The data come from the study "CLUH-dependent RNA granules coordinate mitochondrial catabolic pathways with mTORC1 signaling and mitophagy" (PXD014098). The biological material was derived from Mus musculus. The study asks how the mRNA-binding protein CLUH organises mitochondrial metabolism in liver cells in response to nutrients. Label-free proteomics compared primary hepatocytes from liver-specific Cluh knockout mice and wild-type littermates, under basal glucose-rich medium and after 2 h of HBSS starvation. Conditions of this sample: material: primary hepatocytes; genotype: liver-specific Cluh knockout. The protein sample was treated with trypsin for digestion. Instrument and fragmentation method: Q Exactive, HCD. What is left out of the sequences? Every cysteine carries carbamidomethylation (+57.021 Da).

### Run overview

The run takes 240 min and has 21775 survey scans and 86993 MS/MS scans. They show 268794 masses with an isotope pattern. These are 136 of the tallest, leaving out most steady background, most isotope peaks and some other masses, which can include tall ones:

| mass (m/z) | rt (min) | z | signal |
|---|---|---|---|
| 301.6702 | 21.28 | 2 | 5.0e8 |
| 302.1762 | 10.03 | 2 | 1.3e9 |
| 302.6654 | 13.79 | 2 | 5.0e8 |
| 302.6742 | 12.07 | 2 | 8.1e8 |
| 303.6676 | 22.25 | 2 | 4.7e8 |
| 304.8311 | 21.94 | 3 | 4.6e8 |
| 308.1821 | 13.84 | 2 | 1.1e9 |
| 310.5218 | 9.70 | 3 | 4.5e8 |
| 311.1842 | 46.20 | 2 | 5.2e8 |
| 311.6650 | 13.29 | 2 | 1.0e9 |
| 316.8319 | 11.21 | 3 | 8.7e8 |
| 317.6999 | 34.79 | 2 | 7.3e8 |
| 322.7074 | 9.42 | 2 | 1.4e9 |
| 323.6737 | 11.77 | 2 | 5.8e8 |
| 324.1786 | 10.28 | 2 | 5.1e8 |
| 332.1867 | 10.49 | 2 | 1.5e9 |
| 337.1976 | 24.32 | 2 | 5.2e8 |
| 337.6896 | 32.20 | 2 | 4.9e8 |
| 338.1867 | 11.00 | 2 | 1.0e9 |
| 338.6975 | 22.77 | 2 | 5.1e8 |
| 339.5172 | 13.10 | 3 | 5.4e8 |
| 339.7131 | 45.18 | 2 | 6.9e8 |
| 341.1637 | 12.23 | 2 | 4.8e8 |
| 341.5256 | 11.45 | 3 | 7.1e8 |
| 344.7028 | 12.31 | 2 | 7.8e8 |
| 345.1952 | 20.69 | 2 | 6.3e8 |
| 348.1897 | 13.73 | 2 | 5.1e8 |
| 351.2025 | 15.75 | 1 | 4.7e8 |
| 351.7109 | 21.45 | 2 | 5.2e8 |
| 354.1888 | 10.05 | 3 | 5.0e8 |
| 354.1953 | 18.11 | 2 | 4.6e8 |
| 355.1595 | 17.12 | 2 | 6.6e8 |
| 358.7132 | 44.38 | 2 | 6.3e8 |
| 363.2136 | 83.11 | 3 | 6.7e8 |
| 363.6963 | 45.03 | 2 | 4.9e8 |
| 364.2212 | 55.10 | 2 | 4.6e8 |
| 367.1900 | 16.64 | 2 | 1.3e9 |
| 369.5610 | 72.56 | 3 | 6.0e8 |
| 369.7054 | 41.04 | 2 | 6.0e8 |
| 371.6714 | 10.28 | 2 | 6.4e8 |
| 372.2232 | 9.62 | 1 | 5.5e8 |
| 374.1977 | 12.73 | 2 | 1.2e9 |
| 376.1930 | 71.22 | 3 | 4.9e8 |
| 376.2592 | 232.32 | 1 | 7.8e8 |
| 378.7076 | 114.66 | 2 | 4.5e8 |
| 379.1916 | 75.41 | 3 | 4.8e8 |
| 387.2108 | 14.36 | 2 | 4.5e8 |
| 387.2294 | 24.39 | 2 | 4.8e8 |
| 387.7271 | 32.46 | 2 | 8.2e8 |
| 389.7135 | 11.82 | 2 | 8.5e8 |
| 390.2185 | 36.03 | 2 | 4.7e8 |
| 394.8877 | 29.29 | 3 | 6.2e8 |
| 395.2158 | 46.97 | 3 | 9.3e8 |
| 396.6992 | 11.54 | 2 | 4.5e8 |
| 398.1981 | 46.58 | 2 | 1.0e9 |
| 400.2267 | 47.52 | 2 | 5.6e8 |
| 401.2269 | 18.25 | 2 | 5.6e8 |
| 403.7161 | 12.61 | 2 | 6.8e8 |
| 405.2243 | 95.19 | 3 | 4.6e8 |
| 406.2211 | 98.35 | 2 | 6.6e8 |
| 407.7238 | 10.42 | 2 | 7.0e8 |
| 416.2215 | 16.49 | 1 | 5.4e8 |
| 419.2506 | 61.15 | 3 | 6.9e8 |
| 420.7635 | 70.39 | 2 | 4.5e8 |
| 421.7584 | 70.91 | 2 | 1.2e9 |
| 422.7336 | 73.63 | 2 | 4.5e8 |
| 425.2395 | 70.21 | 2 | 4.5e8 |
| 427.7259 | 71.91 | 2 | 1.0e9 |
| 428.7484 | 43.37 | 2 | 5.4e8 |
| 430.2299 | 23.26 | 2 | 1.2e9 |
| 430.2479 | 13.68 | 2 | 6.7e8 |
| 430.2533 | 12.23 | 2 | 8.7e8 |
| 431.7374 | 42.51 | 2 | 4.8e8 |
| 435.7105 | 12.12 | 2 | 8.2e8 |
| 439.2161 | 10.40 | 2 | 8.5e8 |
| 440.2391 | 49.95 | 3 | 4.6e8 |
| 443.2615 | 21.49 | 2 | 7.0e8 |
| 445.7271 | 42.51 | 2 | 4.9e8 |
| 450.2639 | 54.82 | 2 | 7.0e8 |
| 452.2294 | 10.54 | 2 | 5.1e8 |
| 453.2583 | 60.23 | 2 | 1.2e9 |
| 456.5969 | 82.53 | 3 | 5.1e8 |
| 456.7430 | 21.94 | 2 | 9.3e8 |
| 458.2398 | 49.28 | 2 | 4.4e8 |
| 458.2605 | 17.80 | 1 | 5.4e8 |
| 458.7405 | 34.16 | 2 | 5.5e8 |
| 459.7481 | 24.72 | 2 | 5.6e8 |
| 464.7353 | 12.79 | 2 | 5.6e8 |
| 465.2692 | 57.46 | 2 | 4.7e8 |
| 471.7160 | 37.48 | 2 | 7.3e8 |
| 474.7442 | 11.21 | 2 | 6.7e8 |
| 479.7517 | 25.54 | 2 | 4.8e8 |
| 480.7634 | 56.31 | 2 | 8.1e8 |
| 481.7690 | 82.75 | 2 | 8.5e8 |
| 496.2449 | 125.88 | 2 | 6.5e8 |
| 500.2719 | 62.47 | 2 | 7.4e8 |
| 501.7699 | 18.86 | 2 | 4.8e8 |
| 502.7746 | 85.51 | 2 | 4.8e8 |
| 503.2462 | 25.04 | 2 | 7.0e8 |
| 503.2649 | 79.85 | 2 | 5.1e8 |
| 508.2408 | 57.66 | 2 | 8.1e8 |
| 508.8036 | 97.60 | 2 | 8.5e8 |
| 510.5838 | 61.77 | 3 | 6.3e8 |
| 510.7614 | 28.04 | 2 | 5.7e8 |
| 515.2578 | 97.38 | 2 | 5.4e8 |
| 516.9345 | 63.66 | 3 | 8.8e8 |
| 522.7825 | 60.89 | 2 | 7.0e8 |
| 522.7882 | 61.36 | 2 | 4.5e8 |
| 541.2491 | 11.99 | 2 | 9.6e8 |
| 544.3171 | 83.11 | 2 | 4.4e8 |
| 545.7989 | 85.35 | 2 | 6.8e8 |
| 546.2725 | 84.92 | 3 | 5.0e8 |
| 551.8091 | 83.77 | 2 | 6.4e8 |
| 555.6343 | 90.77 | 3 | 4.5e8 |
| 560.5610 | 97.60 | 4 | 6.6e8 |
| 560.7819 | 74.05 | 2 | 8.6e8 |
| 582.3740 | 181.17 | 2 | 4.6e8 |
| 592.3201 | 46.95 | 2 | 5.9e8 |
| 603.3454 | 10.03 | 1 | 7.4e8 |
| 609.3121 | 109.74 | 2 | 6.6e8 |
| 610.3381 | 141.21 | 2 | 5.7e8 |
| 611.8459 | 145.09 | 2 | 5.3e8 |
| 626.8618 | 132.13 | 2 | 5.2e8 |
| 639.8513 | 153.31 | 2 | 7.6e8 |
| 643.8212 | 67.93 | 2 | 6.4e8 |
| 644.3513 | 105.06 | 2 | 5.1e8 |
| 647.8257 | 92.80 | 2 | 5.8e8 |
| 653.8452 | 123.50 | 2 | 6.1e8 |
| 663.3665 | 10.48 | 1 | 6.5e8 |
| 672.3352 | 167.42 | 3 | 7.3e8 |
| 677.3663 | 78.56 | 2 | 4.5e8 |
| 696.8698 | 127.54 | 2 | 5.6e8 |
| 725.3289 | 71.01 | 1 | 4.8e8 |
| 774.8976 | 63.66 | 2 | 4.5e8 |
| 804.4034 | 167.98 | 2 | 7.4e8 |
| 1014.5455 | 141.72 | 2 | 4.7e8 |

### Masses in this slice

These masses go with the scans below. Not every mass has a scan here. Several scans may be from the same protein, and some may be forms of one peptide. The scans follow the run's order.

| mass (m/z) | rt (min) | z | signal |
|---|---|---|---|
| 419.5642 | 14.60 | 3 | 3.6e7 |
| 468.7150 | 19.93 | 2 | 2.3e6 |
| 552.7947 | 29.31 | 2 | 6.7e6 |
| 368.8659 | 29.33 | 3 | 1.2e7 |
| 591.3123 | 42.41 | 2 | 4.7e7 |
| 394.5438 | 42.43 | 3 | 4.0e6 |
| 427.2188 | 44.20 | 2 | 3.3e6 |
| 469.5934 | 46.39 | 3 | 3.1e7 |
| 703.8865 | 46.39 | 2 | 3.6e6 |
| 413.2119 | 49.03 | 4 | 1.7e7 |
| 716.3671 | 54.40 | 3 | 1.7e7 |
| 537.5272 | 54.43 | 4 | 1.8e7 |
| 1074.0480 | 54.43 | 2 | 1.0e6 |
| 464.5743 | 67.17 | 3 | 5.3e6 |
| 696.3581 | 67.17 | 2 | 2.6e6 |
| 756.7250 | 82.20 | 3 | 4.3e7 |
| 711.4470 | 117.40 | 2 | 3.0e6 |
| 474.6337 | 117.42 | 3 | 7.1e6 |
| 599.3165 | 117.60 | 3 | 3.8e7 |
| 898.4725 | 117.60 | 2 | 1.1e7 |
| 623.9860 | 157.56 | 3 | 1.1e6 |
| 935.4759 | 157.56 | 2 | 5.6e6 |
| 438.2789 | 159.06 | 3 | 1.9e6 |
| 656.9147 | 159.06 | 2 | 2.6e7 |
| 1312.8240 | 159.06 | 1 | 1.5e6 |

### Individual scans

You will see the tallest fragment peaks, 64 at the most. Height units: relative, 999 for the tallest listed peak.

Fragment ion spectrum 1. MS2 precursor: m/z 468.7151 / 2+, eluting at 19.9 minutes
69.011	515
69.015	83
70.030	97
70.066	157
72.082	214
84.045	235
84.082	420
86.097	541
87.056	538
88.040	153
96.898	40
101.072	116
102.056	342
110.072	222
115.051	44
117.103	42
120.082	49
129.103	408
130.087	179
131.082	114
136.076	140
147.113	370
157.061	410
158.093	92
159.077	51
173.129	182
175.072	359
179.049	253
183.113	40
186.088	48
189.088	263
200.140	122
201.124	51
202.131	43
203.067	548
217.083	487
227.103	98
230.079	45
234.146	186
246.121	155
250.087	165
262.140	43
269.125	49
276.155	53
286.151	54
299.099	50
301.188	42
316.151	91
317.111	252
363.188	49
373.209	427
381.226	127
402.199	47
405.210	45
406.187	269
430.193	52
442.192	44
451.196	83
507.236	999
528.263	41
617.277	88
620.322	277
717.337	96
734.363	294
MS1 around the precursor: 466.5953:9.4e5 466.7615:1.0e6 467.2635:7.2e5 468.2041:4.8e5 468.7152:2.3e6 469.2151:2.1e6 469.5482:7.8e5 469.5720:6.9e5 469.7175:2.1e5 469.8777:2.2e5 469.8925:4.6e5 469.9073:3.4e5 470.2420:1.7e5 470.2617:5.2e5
ID: SDNLTRAC (near certain, 99%)
Protein: Omega-amidase NIT2 (Nit2, Q9JHW2)
Interpreted peaks: {"y4": 507.236, "b2": 203.067, "immonium L/I": 86.097, "immonium N": 87.056, "a2": 175.072, "y6": 734.363, "y5": 620.322, "y3": 406.187, "y1": 179.049, "b3": 317.111, "y2": 250.087, "immonium D": 88.040, "y6-NH3": 717.337, "b4": 430.193, "b3-H2O": 299.099, "a4": 402.199}

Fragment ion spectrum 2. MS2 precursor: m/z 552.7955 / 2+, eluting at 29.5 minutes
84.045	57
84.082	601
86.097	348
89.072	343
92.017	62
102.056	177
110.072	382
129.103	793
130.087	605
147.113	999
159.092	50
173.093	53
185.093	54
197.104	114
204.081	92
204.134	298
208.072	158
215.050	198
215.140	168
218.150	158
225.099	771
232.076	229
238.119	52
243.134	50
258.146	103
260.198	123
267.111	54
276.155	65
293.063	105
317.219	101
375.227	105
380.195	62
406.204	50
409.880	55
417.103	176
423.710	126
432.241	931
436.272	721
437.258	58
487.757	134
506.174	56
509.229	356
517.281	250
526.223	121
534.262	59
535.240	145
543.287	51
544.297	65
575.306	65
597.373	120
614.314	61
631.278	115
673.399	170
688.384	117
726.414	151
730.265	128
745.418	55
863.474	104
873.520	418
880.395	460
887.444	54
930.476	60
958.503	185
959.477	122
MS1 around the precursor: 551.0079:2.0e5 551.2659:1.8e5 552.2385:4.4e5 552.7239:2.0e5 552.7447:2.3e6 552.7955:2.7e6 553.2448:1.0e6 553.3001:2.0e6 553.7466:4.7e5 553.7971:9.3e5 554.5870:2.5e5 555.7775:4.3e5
ID: ACSLVREAAK (near certain, 99%)
Protein: Omega-amidase NIT2 (Nit2, Q9JHW2)
Interpreted peaks: {"y1": 147.113, "y1-H2O": 129.103, "y1-NH3": 130.087, "immonium K-NH3": 84.082, "y8": 873.520, "immonium L/I": 86.097, "y9(2+)": 517.281, "b2": 232.076, "immonium E": 102.056, "y6": 673.399, "y2": 218.150, "a2": 204.081, "y8(2+)": 437.258, "immonium E-H2O": 84.045, "b8": 887.444}

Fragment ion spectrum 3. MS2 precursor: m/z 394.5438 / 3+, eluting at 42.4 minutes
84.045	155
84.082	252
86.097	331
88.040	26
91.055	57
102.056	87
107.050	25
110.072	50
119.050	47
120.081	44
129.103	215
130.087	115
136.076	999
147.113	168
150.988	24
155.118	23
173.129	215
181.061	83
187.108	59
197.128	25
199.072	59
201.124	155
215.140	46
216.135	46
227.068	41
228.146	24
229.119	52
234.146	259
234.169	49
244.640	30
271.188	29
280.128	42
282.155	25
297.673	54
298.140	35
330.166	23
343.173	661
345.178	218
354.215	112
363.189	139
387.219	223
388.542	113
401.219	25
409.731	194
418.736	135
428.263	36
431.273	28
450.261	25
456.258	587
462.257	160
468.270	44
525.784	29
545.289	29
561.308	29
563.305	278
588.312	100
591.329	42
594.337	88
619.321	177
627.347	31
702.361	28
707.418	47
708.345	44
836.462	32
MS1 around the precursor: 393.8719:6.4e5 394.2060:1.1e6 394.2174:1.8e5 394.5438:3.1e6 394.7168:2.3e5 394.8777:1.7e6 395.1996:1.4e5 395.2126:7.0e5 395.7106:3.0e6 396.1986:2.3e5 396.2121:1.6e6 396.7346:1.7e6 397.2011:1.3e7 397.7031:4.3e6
ID: RADLYTVESK (near certain, 99%)
Protein: Omega-amidase NIT2 (Nit2, Q9JHW2)
Interpreted peaks: {"immonium Y": 136.076, "b3": 343.173, "b4": 456.258, "immonium L/I": 86.097, "y5": 563.305, "y2": 234.146, "immonium K-NH3": 84.082, "y3-H2O": 345.178, "y1-H2O": 129.103, "int TV-CO": 173.129, "b5": 619.321, "y1": 147.113, "y4": 462.257, "immonium E-H2O": 84.045, "int TV": 201.124, "y3": 363.189, "y1-NH3": 130.087, "precursor-H2O(3+)": 388.542, "immonium E": 102.056, "int DL": 229.119, "y2-H2O": 216.135, "a5": 591.329, "a4": 428.263, "y5-H2O": 545.289, "b6-H2O": 702.361, "immonium D": 88.040, "y5(2+)": 282.155, "b7-H2O(2+)": 401.219, "b2": 228.146, "int TVE": 330.166}

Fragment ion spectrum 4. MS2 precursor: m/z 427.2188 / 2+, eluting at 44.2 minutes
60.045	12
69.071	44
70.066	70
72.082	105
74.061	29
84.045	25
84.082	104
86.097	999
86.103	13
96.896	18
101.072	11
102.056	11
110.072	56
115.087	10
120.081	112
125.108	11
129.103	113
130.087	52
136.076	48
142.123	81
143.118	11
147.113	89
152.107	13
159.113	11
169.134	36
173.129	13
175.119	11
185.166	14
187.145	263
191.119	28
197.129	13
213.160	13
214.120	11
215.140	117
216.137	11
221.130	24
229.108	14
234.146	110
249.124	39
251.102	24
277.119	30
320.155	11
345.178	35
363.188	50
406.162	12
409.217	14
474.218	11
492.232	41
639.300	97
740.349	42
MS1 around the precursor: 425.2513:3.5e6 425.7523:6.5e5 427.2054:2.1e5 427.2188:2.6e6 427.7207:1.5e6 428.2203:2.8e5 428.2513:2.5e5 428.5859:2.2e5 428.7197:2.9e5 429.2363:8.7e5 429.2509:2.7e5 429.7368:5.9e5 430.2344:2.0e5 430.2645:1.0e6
ID: ITFQ(deam)ESK (near certain, 99%)
Protein: Omega-amidase NIT2 (Nit2, Q9JHW2)
Interpreted peaks: {"immonium L/I": 86.097, "a2": 187.145, "b2": 215.140, "y1-H2O": 129.103, "immonium F": 120.081, "y2": 234.146, "immonium K-NH3": 84.082, "y5": 639.300, "y1": 147.113, "y1-NH3": 130.087, "y3": 363.188, "y6": 740.349, "y4": 492.232, "int TF": 249.124, "y3-H2O": 345.178, "int FQ(deam)": 277.119, "immonium T": 74.061, "immonium E-H2O": 84.045, "int TF-CO": 221.130, "b2-H2O": 197.129, "int FQ(deam)E": 406.162, "immonium S": 60.045, "y5(2+)": 320.155, "y4-H2O": 474.218, "immonium E": 102.056, "y2-H2O": 216.137}

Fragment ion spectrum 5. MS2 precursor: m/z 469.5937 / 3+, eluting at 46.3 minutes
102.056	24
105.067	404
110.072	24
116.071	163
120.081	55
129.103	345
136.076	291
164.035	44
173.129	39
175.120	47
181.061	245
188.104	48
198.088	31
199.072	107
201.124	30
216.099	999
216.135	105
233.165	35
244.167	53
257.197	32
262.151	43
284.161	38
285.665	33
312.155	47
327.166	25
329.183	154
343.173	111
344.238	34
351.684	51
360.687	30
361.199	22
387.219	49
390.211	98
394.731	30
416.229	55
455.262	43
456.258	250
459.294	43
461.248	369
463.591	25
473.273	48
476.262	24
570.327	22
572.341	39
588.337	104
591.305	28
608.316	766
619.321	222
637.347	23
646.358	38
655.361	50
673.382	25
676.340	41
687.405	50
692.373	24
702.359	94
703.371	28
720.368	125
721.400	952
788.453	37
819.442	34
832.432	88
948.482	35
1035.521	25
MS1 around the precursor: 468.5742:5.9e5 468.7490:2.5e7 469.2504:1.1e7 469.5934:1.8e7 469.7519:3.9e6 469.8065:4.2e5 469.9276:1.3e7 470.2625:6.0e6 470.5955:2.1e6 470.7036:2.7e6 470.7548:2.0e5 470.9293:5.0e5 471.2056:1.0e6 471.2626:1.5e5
Relative to scan 3, this peptide measures about 225.15 Da heavier. Recurring here: that scan's b3, b4 and b5. Shifted by that mass, divided by the ion's charge: scan 3's y2 to 459.294 (y4 here), y3 to 588.337 (y5 here), y4 to 687.405 (y6 here), y5 to 788.453 (y7 here), y5(2+) to 394.731 (y7(2+) here).
ID: RADLYTVESKKP (near certain, 99%)
Protein: Omega-amidase NIT2 (Nit2, Q9JHW2)
Interpreted peaks: {"immonium Y": 136.076, "b4": 456.258, "b5": 619.321, "y1": 116.071, "b6": 720.368, "b3": 343.173, "y5": 588.337, "b6-H2O": 702.359, "y2": 244.167, "b6-H2O(2+)": 351.684, "y6": 687.405, "int ESKK": 473.273, "y4": 459.294, "b11(2+)": 646.358, "y7": 788.453, "b8": 948.482, "b7": 819.442, "y5-H2O(2+)": 285.665, "b6(2+)": 360.687, "y7(2+)": 394.731, "precursor-H2O(3+)": 463.591, "b9": 1035.521, "y8(2+)": 476.262, "immonium E": 102.056, "a6": 692.373, "b11-H2O(2+)": 637.347, "y5-H2O": 570.327}
Probably co-isolated: SQLFAQSR (2+, m/z 468.75): y1 175.120, b2 216.099, y2 262.151, b3 329.183, y3 390.211, y4 461.248, y5 608.316, y6 721.400

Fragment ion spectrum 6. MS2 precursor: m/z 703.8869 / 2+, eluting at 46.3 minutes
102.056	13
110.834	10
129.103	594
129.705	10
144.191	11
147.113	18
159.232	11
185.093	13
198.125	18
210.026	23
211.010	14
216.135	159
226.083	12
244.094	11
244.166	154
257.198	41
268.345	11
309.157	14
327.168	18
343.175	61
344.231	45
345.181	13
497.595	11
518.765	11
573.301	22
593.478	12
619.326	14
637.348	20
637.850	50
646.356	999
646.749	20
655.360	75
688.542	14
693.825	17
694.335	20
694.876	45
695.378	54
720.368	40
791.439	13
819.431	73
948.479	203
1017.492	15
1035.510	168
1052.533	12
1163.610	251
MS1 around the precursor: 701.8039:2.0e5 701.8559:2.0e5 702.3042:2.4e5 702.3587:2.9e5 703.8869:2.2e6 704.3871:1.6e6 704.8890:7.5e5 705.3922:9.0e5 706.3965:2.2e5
The same neutral mass as scan 5, at another charge and at about the same time. The peaks in common include that scan's b3, b5, b6, b7, b8, b9, b11(2+) and y2.
ID: RADLYTVESKKP (near certain, 99%)
Protein: Omega-amidase NIT2 (Nit2, Q9JHW2)
Interpreted peaks: {"b11(2+)": 646.356, "b10": 1163.610, "b8": 948.479, "b9": 1035.510, "int SK": 216.135, "y2": 244.166, "b7": 819.431, "b3": 343.175, "precursor-NH3(2+)": 695.378, "b11-NH3(2+)": 637.850, "precursor-H2O(2+)": 694.876, "int SKK": 344.231, "int KK": 257.198, "b6": 720.368, "b10-H2O(2+)": 573.301, "b11-H2O(2+)": 637.348, "int SK-H2O": 198.125, "int ESK-H2O": 327.168, "b9-H2O": 1017.492, "b5": 619.326, "int ESK": 345.181, "a7": 791.439, "immonium E": 102.056}

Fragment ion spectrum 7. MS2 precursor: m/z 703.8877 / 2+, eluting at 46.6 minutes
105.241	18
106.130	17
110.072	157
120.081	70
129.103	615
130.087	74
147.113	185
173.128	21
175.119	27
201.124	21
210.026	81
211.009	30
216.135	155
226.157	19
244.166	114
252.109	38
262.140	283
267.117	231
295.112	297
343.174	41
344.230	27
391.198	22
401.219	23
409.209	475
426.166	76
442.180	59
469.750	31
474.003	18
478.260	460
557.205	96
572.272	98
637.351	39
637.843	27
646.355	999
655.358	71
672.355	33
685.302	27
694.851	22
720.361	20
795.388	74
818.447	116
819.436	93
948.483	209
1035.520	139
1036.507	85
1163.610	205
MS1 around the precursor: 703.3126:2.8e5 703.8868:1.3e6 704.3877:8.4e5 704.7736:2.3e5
The same neutral mass as scan 5, at another charge and at about the same time. The peaks in common include that scan's b3, b6, b7, b8, b9, b11(2+) and y2.
ID: RADLYTVESKKP (near certain, 99%)
Protein: Omega-amidase NIT2 (Nit2, Q9JHW2)
Interpreted peaks: {"b11(2+)": 646.355, "b8": 948.483, "b10": 1163.610, "b9": 1035.520, "y2": 244.166, "b7": 819.436, "b3": 343.174, "b11-H2O(2+)": 637.351, "b11-NH3(2+)": 637.843, "int SKK": 344.230, "b7-H2O(2+)": 401.219, "b6": 720.361, "y2-H2O": 226.157}

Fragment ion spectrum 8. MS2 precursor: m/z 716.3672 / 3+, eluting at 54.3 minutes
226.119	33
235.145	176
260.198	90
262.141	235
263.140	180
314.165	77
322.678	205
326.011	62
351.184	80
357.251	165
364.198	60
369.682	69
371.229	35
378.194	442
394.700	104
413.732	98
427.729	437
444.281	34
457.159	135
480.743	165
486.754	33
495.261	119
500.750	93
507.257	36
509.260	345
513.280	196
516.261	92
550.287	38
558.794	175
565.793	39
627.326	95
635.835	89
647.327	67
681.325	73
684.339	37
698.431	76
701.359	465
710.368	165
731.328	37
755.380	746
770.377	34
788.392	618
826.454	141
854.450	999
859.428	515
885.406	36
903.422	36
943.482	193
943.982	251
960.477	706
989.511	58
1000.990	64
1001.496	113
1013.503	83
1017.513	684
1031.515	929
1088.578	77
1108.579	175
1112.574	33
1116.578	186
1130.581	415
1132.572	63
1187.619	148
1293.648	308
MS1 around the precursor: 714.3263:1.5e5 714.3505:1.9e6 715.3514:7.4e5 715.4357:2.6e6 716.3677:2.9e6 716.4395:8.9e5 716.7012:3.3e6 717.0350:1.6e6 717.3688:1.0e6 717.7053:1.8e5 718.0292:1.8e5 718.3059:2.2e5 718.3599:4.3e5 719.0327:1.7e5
ID: ARAVDNQVYVATASPARDDK (near certain, 99%)
Protein: Omega-amidase NIT2 (Nit2, Q9JHW2)
Interpreted peaks: {"b8": 854.450, "y10": 1031.515, "b7": 755.380, "y9": 960.477, "b9": 1017.513, "y7": 788.392, "y8": 859.428, "y6": 701.359, "b7(2+)": 378.194, "b8(2+)": 427.729, "y11": 1130.581, "b9(2+)": 509.260, "y12": 1293.648, "b18(2+) M+1": 943.982, "y2": 262.141, "b5": 513.280, "b18(2+)": 943.482, "b10": 1116.578, "int VY": 263.140, "int VY-CO": 235.145, "b10(2+)": 558.794, "y9(2+)": 480.743, "precursor-H2O(3+)": 710.368, "b11": 1187.619, "a8": 826.454, "b19(2+) M+1": 1001.496, "y7(2+)": 394.700, "b6": 627.326, "b9-NH3(2+)": 500.750, "y10(2+)": 516.261, "b12-H2O(2+)": 635.835, "y10-H2O": 1013.503, "y6(2+)": 351.184, "b6(2+)": 314.165, "b7-NH3(2+)": 369.682, "y12(2+)": 647.327, "b19(2+)": 1000.990, "y11(2+)": 565.793, "b10-NH3(2+)": 550.287, "y6-NH3": 684.339, "y10-H2O(2+)": 507.257, "y7-H2O": 770.377, "y11-H2O": 1112.574}

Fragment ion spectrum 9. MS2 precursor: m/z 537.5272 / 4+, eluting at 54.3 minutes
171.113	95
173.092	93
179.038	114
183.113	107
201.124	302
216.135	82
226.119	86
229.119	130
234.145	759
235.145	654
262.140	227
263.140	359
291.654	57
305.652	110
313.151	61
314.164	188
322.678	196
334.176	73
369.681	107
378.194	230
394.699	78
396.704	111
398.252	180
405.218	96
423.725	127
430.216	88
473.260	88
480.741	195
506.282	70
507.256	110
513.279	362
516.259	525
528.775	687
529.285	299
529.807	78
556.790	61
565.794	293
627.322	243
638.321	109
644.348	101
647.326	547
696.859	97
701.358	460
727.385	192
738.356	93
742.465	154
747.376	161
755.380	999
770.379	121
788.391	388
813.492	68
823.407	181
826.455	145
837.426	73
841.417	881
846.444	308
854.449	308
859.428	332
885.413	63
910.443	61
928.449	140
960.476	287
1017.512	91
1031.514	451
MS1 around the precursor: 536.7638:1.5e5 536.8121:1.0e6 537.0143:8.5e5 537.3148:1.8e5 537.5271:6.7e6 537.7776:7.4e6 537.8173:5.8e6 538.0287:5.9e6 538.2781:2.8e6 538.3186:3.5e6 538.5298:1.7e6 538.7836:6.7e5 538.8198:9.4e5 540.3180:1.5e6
The same neutral mass as scan 8, at another charge and at about the same time. Recurring here: scan 8's y7(2+), y8, y9, y9(2+), y10, y10(2+), y11(2+) and y12(2+).
ID: ARAVDNQVYVATASPARDDK (near certain, 99%)
Protein: Omega-amidase NIT2 (Nit2, Q9JHW2)
Interpreted peaks: {"b7": 755.380, "y8-H2O": 841.417, "int VY-CO": 235.145, "y12(2+)": 647.326, "y10(2+)": 516.259, "y6": 701.358, "y10": 1031.514, "y7": 788.391, "b5": 513.279, "int VY": 263.140, "y8": 859.428, "b8": 854.449, "y11(2+)": 565.794, "y9": 960.476, "b6": 627.322, "b7(2+)": 378.194, "y2": 262.140, "y9(2+)": 480.741, "a7": 727.385, "b6(2+)": 314.164, "b4": 398.252, "a8": 826.455, "y7-H2O": 770.379, "b6-NH3(2+)": 305.652, "y10-H2O(2+)": 507.256, "y12-H2O(2+)": 638.321, "b7-NH3(2+)": 369.681, "y13(2+)": 696.859, "int AV": 171.113, "int AT": 173.092, "b7-NH3": 738.356, "b9": 1017.512, "y8(2+)": 430.216, "y7(2+)": 394.699, "b8-NH3": 837.426, "int YVA": 334.176, "y11-H2O(2+)": 556.790}

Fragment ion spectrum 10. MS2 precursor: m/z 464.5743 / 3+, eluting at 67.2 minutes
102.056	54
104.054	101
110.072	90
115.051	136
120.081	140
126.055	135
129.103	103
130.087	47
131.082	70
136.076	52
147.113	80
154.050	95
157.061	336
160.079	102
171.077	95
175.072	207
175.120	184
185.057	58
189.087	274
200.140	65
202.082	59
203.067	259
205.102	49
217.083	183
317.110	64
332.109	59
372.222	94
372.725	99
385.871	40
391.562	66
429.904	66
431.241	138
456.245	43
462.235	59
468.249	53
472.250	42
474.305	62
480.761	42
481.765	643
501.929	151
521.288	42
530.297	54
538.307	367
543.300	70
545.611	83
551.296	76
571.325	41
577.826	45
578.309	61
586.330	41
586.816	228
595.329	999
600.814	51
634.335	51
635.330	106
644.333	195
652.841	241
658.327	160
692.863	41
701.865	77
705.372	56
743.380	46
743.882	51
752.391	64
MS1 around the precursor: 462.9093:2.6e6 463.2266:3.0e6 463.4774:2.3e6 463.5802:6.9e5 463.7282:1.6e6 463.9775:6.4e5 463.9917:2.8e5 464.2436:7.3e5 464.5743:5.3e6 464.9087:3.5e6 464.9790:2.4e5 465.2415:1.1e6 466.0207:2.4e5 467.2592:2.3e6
Against scan 1, the neutral mass is about 455.29 Da heavier. Shared peaks include scan 1's b2 and b3. Shifted by that mass: that scan's y1 to 634.335 (y5 here), y2 to 705.372 (y6 here).
ID: SDNLTRACSLVR (near certain, 99%)
Protein: Omega-amidase NIT2 (Nit2, Q9JHW2)
Interpreted peaks: {"y10(2+)": 595.329, "y8(2+)": 481.765, "y9(2+)": 538.307, "b2": 203.067, "y11(2+)": 652.841, "y10-NH3(2+)": 586.816, "a2": 175.072, "y11-NH3(2+)": 644.333, "y1": 175.120, "y7(2+)": 431.241, "b3": 317.110, "y4": 474.305, "b2-H2O": 185.057, "y6": 705.372, "y5": 634.335}

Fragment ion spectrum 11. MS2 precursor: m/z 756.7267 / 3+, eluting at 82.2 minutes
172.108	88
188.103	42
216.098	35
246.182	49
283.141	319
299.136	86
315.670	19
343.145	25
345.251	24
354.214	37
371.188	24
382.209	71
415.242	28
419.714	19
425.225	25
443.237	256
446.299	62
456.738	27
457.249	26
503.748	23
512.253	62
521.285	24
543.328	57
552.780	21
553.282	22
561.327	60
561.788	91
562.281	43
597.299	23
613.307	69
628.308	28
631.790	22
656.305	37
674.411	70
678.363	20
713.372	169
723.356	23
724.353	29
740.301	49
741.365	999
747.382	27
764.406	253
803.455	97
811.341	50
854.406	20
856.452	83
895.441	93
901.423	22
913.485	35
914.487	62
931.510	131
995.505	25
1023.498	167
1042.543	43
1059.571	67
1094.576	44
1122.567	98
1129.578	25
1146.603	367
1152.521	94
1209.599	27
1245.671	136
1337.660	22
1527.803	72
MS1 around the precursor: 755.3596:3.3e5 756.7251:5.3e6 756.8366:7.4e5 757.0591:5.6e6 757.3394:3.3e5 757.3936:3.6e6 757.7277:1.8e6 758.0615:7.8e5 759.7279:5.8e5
ID: GQPRQRPQSSSDSPSALRASR (toss-up, 60%)
Protein: Isoform 2 of Serine/threonine-protein kinase pim-1 (Pim1, P06803-2), if the peptide is right
Interpreted peaks: {"y11": 1146.603, "b3": 283.141, "b10": 1122.567, "b10(2+)": 561.788, "y10": 1059.571, "a10": 1094.576, "y10-NH3": 1042.543, "b11": 1209.599, "b19-NH3(2+)": 995.505, "y11-NH3": 1129.578, "y10-H2O(2+)": 521.285, "b10-NH3(2+)": 553.282, "b10-H2O(2+)": 552.780}

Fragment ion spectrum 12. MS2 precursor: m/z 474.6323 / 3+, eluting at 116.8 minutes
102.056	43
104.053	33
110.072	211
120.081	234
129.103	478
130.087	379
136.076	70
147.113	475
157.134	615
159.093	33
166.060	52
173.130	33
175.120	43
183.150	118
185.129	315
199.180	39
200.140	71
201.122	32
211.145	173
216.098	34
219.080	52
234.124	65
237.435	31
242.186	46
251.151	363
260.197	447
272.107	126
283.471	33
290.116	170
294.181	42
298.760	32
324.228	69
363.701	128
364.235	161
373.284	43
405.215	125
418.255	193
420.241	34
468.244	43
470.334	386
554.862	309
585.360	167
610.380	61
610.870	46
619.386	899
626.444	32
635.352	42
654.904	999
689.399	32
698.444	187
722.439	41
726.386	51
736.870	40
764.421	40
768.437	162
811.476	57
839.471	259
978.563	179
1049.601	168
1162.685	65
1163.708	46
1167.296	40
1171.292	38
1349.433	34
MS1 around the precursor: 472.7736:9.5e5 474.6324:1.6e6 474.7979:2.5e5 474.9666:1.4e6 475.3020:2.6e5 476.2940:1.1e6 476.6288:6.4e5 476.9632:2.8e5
ID: LAEIRQQIPILK (near certain, 99%)
Protein: Omega-amidase NIT2 (Nit2, Q9JHW2)
Interpreted peaks: {"y11(2+)": 654.904, "y10(2+)": 619.386, "a2": 157.134, "y1-H2O": 129.103, "y1": 147.113, "y2": 260.197, "y4": 470.334, "y1-NH3": 130.087, "b2": 185.129, "y9(2+)": 554.862, "b7": 839.471, "int IP": 211.145, "int IP-CO": 183.150, "int IPI": 324.228, "b10": 1162.685, "y10-H2O(2+)": 610.380, "a7": 811.476, "y10-NH3(2+)": 610.870, "y2-H2O": 242.186, "y3": 373.284, "immonium E": 102.056, "b7(2+)": 420.241}

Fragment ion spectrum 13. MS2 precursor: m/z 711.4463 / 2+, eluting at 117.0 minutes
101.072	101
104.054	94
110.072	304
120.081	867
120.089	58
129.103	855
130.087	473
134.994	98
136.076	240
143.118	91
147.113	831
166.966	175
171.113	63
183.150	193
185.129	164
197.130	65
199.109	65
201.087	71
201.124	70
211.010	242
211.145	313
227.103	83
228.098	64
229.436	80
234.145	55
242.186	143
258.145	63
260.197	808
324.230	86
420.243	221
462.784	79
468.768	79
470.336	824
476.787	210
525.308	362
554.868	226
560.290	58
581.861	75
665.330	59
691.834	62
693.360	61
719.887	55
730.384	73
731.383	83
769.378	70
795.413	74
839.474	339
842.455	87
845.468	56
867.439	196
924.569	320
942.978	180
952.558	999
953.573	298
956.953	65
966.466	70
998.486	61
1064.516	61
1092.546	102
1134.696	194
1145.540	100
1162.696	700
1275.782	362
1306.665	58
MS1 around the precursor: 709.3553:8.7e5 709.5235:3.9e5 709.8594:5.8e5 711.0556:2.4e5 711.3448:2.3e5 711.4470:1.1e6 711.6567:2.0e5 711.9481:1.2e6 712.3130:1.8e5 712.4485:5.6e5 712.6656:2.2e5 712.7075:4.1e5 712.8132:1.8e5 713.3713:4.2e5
The same neutral mass as scan 12, at another charge and at about the same time. Shared peaks include that scan's b2, b7, b7(2+), b10, y1, y2, y4 and y9(2+).
ID: LAEIRQQIPILK (near certain, 99%)
Protein: Omega-amidase NIT2 (Nit2, Q9JHW2)
Interpreted peaks: {"b8": 952.558, "y1-H2O": 129.103, "y1": 147.113, "y4": 470.336, "y2": 260.197, "b10": 1162.696, "y1-NH3": 130.087, "b9(2+)": 525.308, "b11": 1275.782, "b7": 839.474, "a8": 924.569, "int IP": 211.145, "y9(2+)": 554.868, "b7(2+)": 420.243, "b8(2+)": 476.787, "a10": 1134.696, "int IP-CO": 183.150, "b2": 185.129, "y2-H2O": 242.186, "immonium Q": 101.072, "int IPI": 324.230, "b10(2+)": 581.861, "int AE": 201.087}

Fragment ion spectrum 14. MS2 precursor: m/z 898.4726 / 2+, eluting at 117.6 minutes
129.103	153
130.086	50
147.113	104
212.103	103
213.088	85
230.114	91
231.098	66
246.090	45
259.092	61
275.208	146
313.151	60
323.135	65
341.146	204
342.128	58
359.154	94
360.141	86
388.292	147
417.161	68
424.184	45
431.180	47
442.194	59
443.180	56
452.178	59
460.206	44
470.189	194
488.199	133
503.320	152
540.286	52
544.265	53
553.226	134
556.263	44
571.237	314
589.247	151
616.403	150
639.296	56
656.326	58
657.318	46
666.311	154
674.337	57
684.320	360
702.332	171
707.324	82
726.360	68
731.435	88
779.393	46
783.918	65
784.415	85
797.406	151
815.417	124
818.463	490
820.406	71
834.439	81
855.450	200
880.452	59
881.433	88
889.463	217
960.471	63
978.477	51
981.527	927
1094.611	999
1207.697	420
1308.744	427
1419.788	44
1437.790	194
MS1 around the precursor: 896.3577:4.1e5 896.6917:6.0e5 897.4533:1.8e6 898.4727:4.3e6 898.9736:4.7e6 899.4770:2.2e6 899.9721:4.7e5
ID: AGTEETILYSDIDLKK (near certain, 99%)
Protein: Omega-amidase NIT2 (Nit2, Q9JHW2)
Interpreted peaks: {"y9": 1094.611, "y8": 981.527, "y7": 818.463, "y11": 1308.744, "y10": 1207.697, "b7-H2O": 684.320, "b6-H2O": 571.237, "precursor-H2O(2+)": 889.463, "b4-H2O": 341.146, "b5-H2O": 470.189, "y12": 1437.790, "b7": 702.332, "y1-H2O": 129.103, "y4": 503.320, "b6": 589.247, "b8-H2O": 797.406, "y5": 616.403, "y3": 388.292, "y2": 275.208, "b5": 488.199, "b8": 815.417, "y1": 147.113, "b3-H2O": 212.103, "b4": 359.154, "b3": 230.114, "y6": 731.435, "int TEE": 360.141, "int TE-H2O": 213.088, "y13(2+) M+1": 784.415, "y14(2+)": 834.439, "int GTEE": 417.161, "int TE": 231.098, "y13(2+)": 783.918, "b9-H2O": 960.471, "int EE": 259.092, "int TEE-H2O": 342.128, "a7": 674.337, "b9": 978.477, "y1-NH3": 130.086, "int SDID": 431.180, "a5": 460.206, "y12-H2O": 1419.788}

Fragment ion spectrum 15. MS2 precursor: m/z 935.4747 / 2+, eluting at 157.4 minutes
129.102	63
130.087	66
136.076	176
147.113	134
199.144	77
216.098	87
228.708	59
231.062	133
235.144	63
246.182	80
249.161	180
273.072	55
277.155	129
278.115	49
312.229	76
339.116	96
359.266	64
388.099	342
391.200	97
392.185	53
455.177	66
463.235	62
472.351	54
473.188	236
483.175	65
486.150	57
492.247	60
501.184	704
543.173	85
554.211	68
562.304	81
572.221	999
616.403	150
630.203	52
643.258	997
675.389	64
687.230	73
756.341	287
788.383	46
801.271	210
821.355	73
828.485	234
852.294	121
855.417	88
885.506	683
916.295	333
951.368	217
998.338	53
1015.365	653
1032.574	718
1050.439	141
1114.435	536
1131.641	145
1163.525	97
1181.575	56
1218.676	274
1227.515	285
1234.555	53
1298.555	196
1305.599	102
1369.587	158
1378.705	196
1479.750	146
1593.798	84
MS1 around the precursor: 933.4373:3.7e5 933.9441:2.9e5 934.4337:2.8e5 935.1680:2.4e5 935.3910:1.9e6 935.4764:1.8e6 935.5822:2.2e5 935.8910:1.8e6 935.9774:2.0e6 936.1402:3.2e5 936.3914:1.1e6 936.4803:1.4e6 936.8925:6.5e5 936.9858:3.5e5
ID: LYNTCSVFGPDGSLLVK (near certain, 99%)
Protein: Omega-amidase NIT2 (Nit2, Q9JHW2)
Interpreted peaks: {"y10": 1032.574, "y9": 885.506, "y12": 1218.676, "y8": 828.485, "y13": 1378.705, "a2": 249.161, "immonium Y": 136.076, "y6": 616.403, "y14": 1479.750, "y11": 1131.641, "y1": 147.113, "b2": 277.155, "b3": 391.200, "y15": 1593.798, "y2": 246.182, "b7-NH3": 821.355, "y1-NH3": 130.087, "y3": 359.266, "y1-H2O": 129.102, "b4": 492.247, "y4": 472.351}

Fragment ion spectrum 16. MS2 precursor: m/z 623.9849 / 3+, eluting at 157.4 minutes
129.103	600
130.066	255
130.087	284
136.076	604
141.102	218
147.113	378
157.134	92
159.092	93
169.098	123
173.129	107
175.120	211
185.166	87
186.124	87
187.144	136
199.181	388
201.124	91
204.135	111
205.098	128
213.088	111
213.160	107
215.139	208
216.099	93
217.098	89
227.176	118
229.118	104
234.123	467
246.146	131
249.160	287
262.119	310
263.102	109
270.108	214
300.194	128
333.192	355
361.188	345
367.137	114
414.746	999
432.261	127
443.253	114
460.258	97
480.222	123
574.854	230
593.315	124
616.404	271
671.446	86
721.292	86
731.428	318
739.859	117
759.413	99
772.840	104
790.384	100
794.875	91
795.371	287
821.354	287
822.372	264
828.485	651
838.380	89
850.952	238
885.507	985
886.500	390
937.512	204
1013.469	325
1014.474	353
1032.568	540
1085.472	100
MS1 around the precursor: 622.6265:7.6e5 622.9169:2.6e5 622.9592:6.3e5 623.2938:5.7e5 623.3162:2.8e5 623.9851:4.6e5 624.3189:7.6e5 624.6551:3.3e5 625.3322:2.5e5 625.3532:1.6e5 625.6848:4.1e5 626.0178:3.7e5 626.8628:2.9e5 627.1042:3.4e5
The same neutral mass as scan 15, in a different charge state and at about the same time. Recurring here: that scan's y1, y6, y8, y9 and y10.
ID: LYNTCSVFGPDGSLLVK (very likely, 90%)
Protein: Omega-amidase NIT2 (Nit2, Q9JHW2)
Interpreted peaks: {"y8(2+)": 414.746, "y9": 885.507, "y8": 828.485, "immonium Y": 136.076, "y1-H2O": 129.103, "y10": 1032.568, "y1": 147.113, "y7": 731.428, "a2": 249.160, "b7-NH3": 821.354, "y1-NH3": 130.087, "y6": 616.404, "int GPD": 270.108, "y6-NH3(2+)": 300.194, "y9(2+)": 443.253, "b7": 838.380, "b6-H2O": 721.292}

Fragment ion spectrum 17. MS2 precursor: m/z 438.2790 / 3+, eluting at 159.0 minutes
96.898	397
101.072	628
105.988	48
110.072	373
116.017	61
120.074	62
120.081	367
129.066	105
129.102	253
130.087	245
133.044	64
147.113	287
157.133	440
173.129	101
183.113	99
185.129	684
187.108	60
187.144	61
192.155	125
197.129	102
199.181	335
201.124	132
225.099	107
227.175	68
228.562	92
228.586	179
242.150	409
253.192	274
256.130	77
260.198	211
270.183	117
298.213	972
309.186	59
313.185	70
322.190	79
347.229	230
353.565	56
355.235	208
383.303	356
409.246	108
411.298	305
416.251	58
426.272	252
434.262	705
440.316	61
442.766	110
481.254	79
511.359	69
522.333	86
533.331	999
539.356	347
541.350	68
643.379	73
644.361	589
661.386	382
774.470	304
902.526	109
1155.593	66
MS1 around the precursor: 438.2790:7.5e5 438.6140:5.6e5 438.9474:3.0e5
ID: LALIQLQVSSIK (near certain, 99%)
Protein: Omega-amidase NIT2 (Nit2, Q9JHW2)
Interpreted peaks: {"y5": 533.331, "b3": 298.213, "y4": 434.262, "b2": 185.129, "immonium Q": 101.072, "y6-NH3": 644.361, "a2": 157.133, "int IQ": 242.150, "y6": 661.386, "a4": 383.303, "b5": 539.356, "int LI-CO": 199.181, "b4": 411.298, "y7": 774.470, "y1": 147.113, "y1-H2O": 129.102, "int ALIQ": 426.272, "y1-NH3": 130.087, "y3": 347.229, "y2": 260.198, "int LIQ": 355.235, "int SI": 201.124, "y8-H2O(2+)": 442.766, "y8": 902.526, "int SI-CO": 173.129, "int SI-H2O": 183.113, "b5-NH3": 522.333, "y6-H2O(2+)": 322.190, "y6-H2O": 643.379, "a5": 511.359, "int LI": 227.175, "int VS": 187.108, "y4-H2O": 416.251}

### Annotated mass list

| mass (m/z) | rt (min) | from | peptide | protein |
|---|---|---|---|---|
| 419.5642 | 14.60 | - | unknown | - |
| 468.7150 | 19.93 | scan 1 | SDNLTRAC | Nit2 |
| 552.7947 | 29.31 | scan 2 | ACSLVREAAK | Nit2 |
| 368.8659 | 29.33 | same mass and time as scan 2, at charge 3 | ACSLVREAAK | Nit2 |
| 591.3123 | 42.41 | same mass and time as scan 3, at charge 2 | RADLYTVESK | Nit2 |
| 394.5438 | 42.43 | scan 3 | RADLYTVESK | Nit2 |
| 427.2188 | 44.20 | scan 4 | ITFQ(deam)ESK | Nit2 |
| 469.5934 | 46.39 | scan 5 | RADLYTVESKKP | Nit2 |
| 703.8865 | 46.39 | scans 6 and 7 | RADLYTVESKKP | Nit2 |
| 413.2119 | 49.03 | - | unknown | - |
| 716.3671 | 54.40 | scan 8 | ARAVDNQVYVATASPARDDK | Nit2 |
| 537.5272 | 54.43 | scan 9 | ARAVDNQVYVATASPARDDK | Nit2 |
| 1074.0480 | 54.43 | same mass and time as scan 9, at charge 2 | ARAVDNQVYVATASPARDDK | Nit2 |
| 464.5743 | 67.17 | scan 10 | SDNLTRACSLVR | Nit2 |
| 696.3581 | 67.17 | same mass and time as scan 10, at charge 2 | SDNLTRACSLVR | Nit2 |
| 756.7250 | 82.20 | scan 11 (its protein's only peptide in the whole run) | GQPRQRPQSSSDSPSALRASR (uncertain) | Pim1, if the peptide is right (rests on one peptide) |
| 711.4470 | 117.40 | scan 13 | LAEIRQQIPILK | Nit2 |
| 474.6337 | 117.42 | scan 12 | LAEIRQQIPILK | Nit2 |
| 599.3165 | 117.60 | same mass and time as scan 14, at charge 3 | AGTEETILYSDIDLKK | Nit2 |
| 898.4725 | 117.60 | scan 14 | AGTEETILYSDIDLKK | Nit2 |
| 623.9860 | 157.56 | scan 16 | LYNTCSVFGPDGSLLVK | Nit2 |
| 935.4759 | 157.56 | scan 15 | LYNTCSVFGPDGSLLVK | Nit2 |
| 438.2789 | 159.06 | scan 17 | LALIQLQVSSIK | Nit2 |
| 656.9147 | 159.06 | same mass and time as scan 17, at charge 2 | LALIQLQVSSIK | Nit2 |
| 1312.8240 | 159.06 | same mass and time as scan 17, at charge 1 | LALIQLQVSSIK | Nit2 |

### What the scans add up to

- Scans 1, 2, 3, 4, 5, 6, 7, 8, 9, 10, 12, 13, 14, 15, 16 and 17: 11 peptides of Omega-amidase NIT2 (Nit2, Q9JHW2). These scans cover residues 6-33, 93-109, 124-130, 194-213, 235-262 and 265-276 of its 276 residues.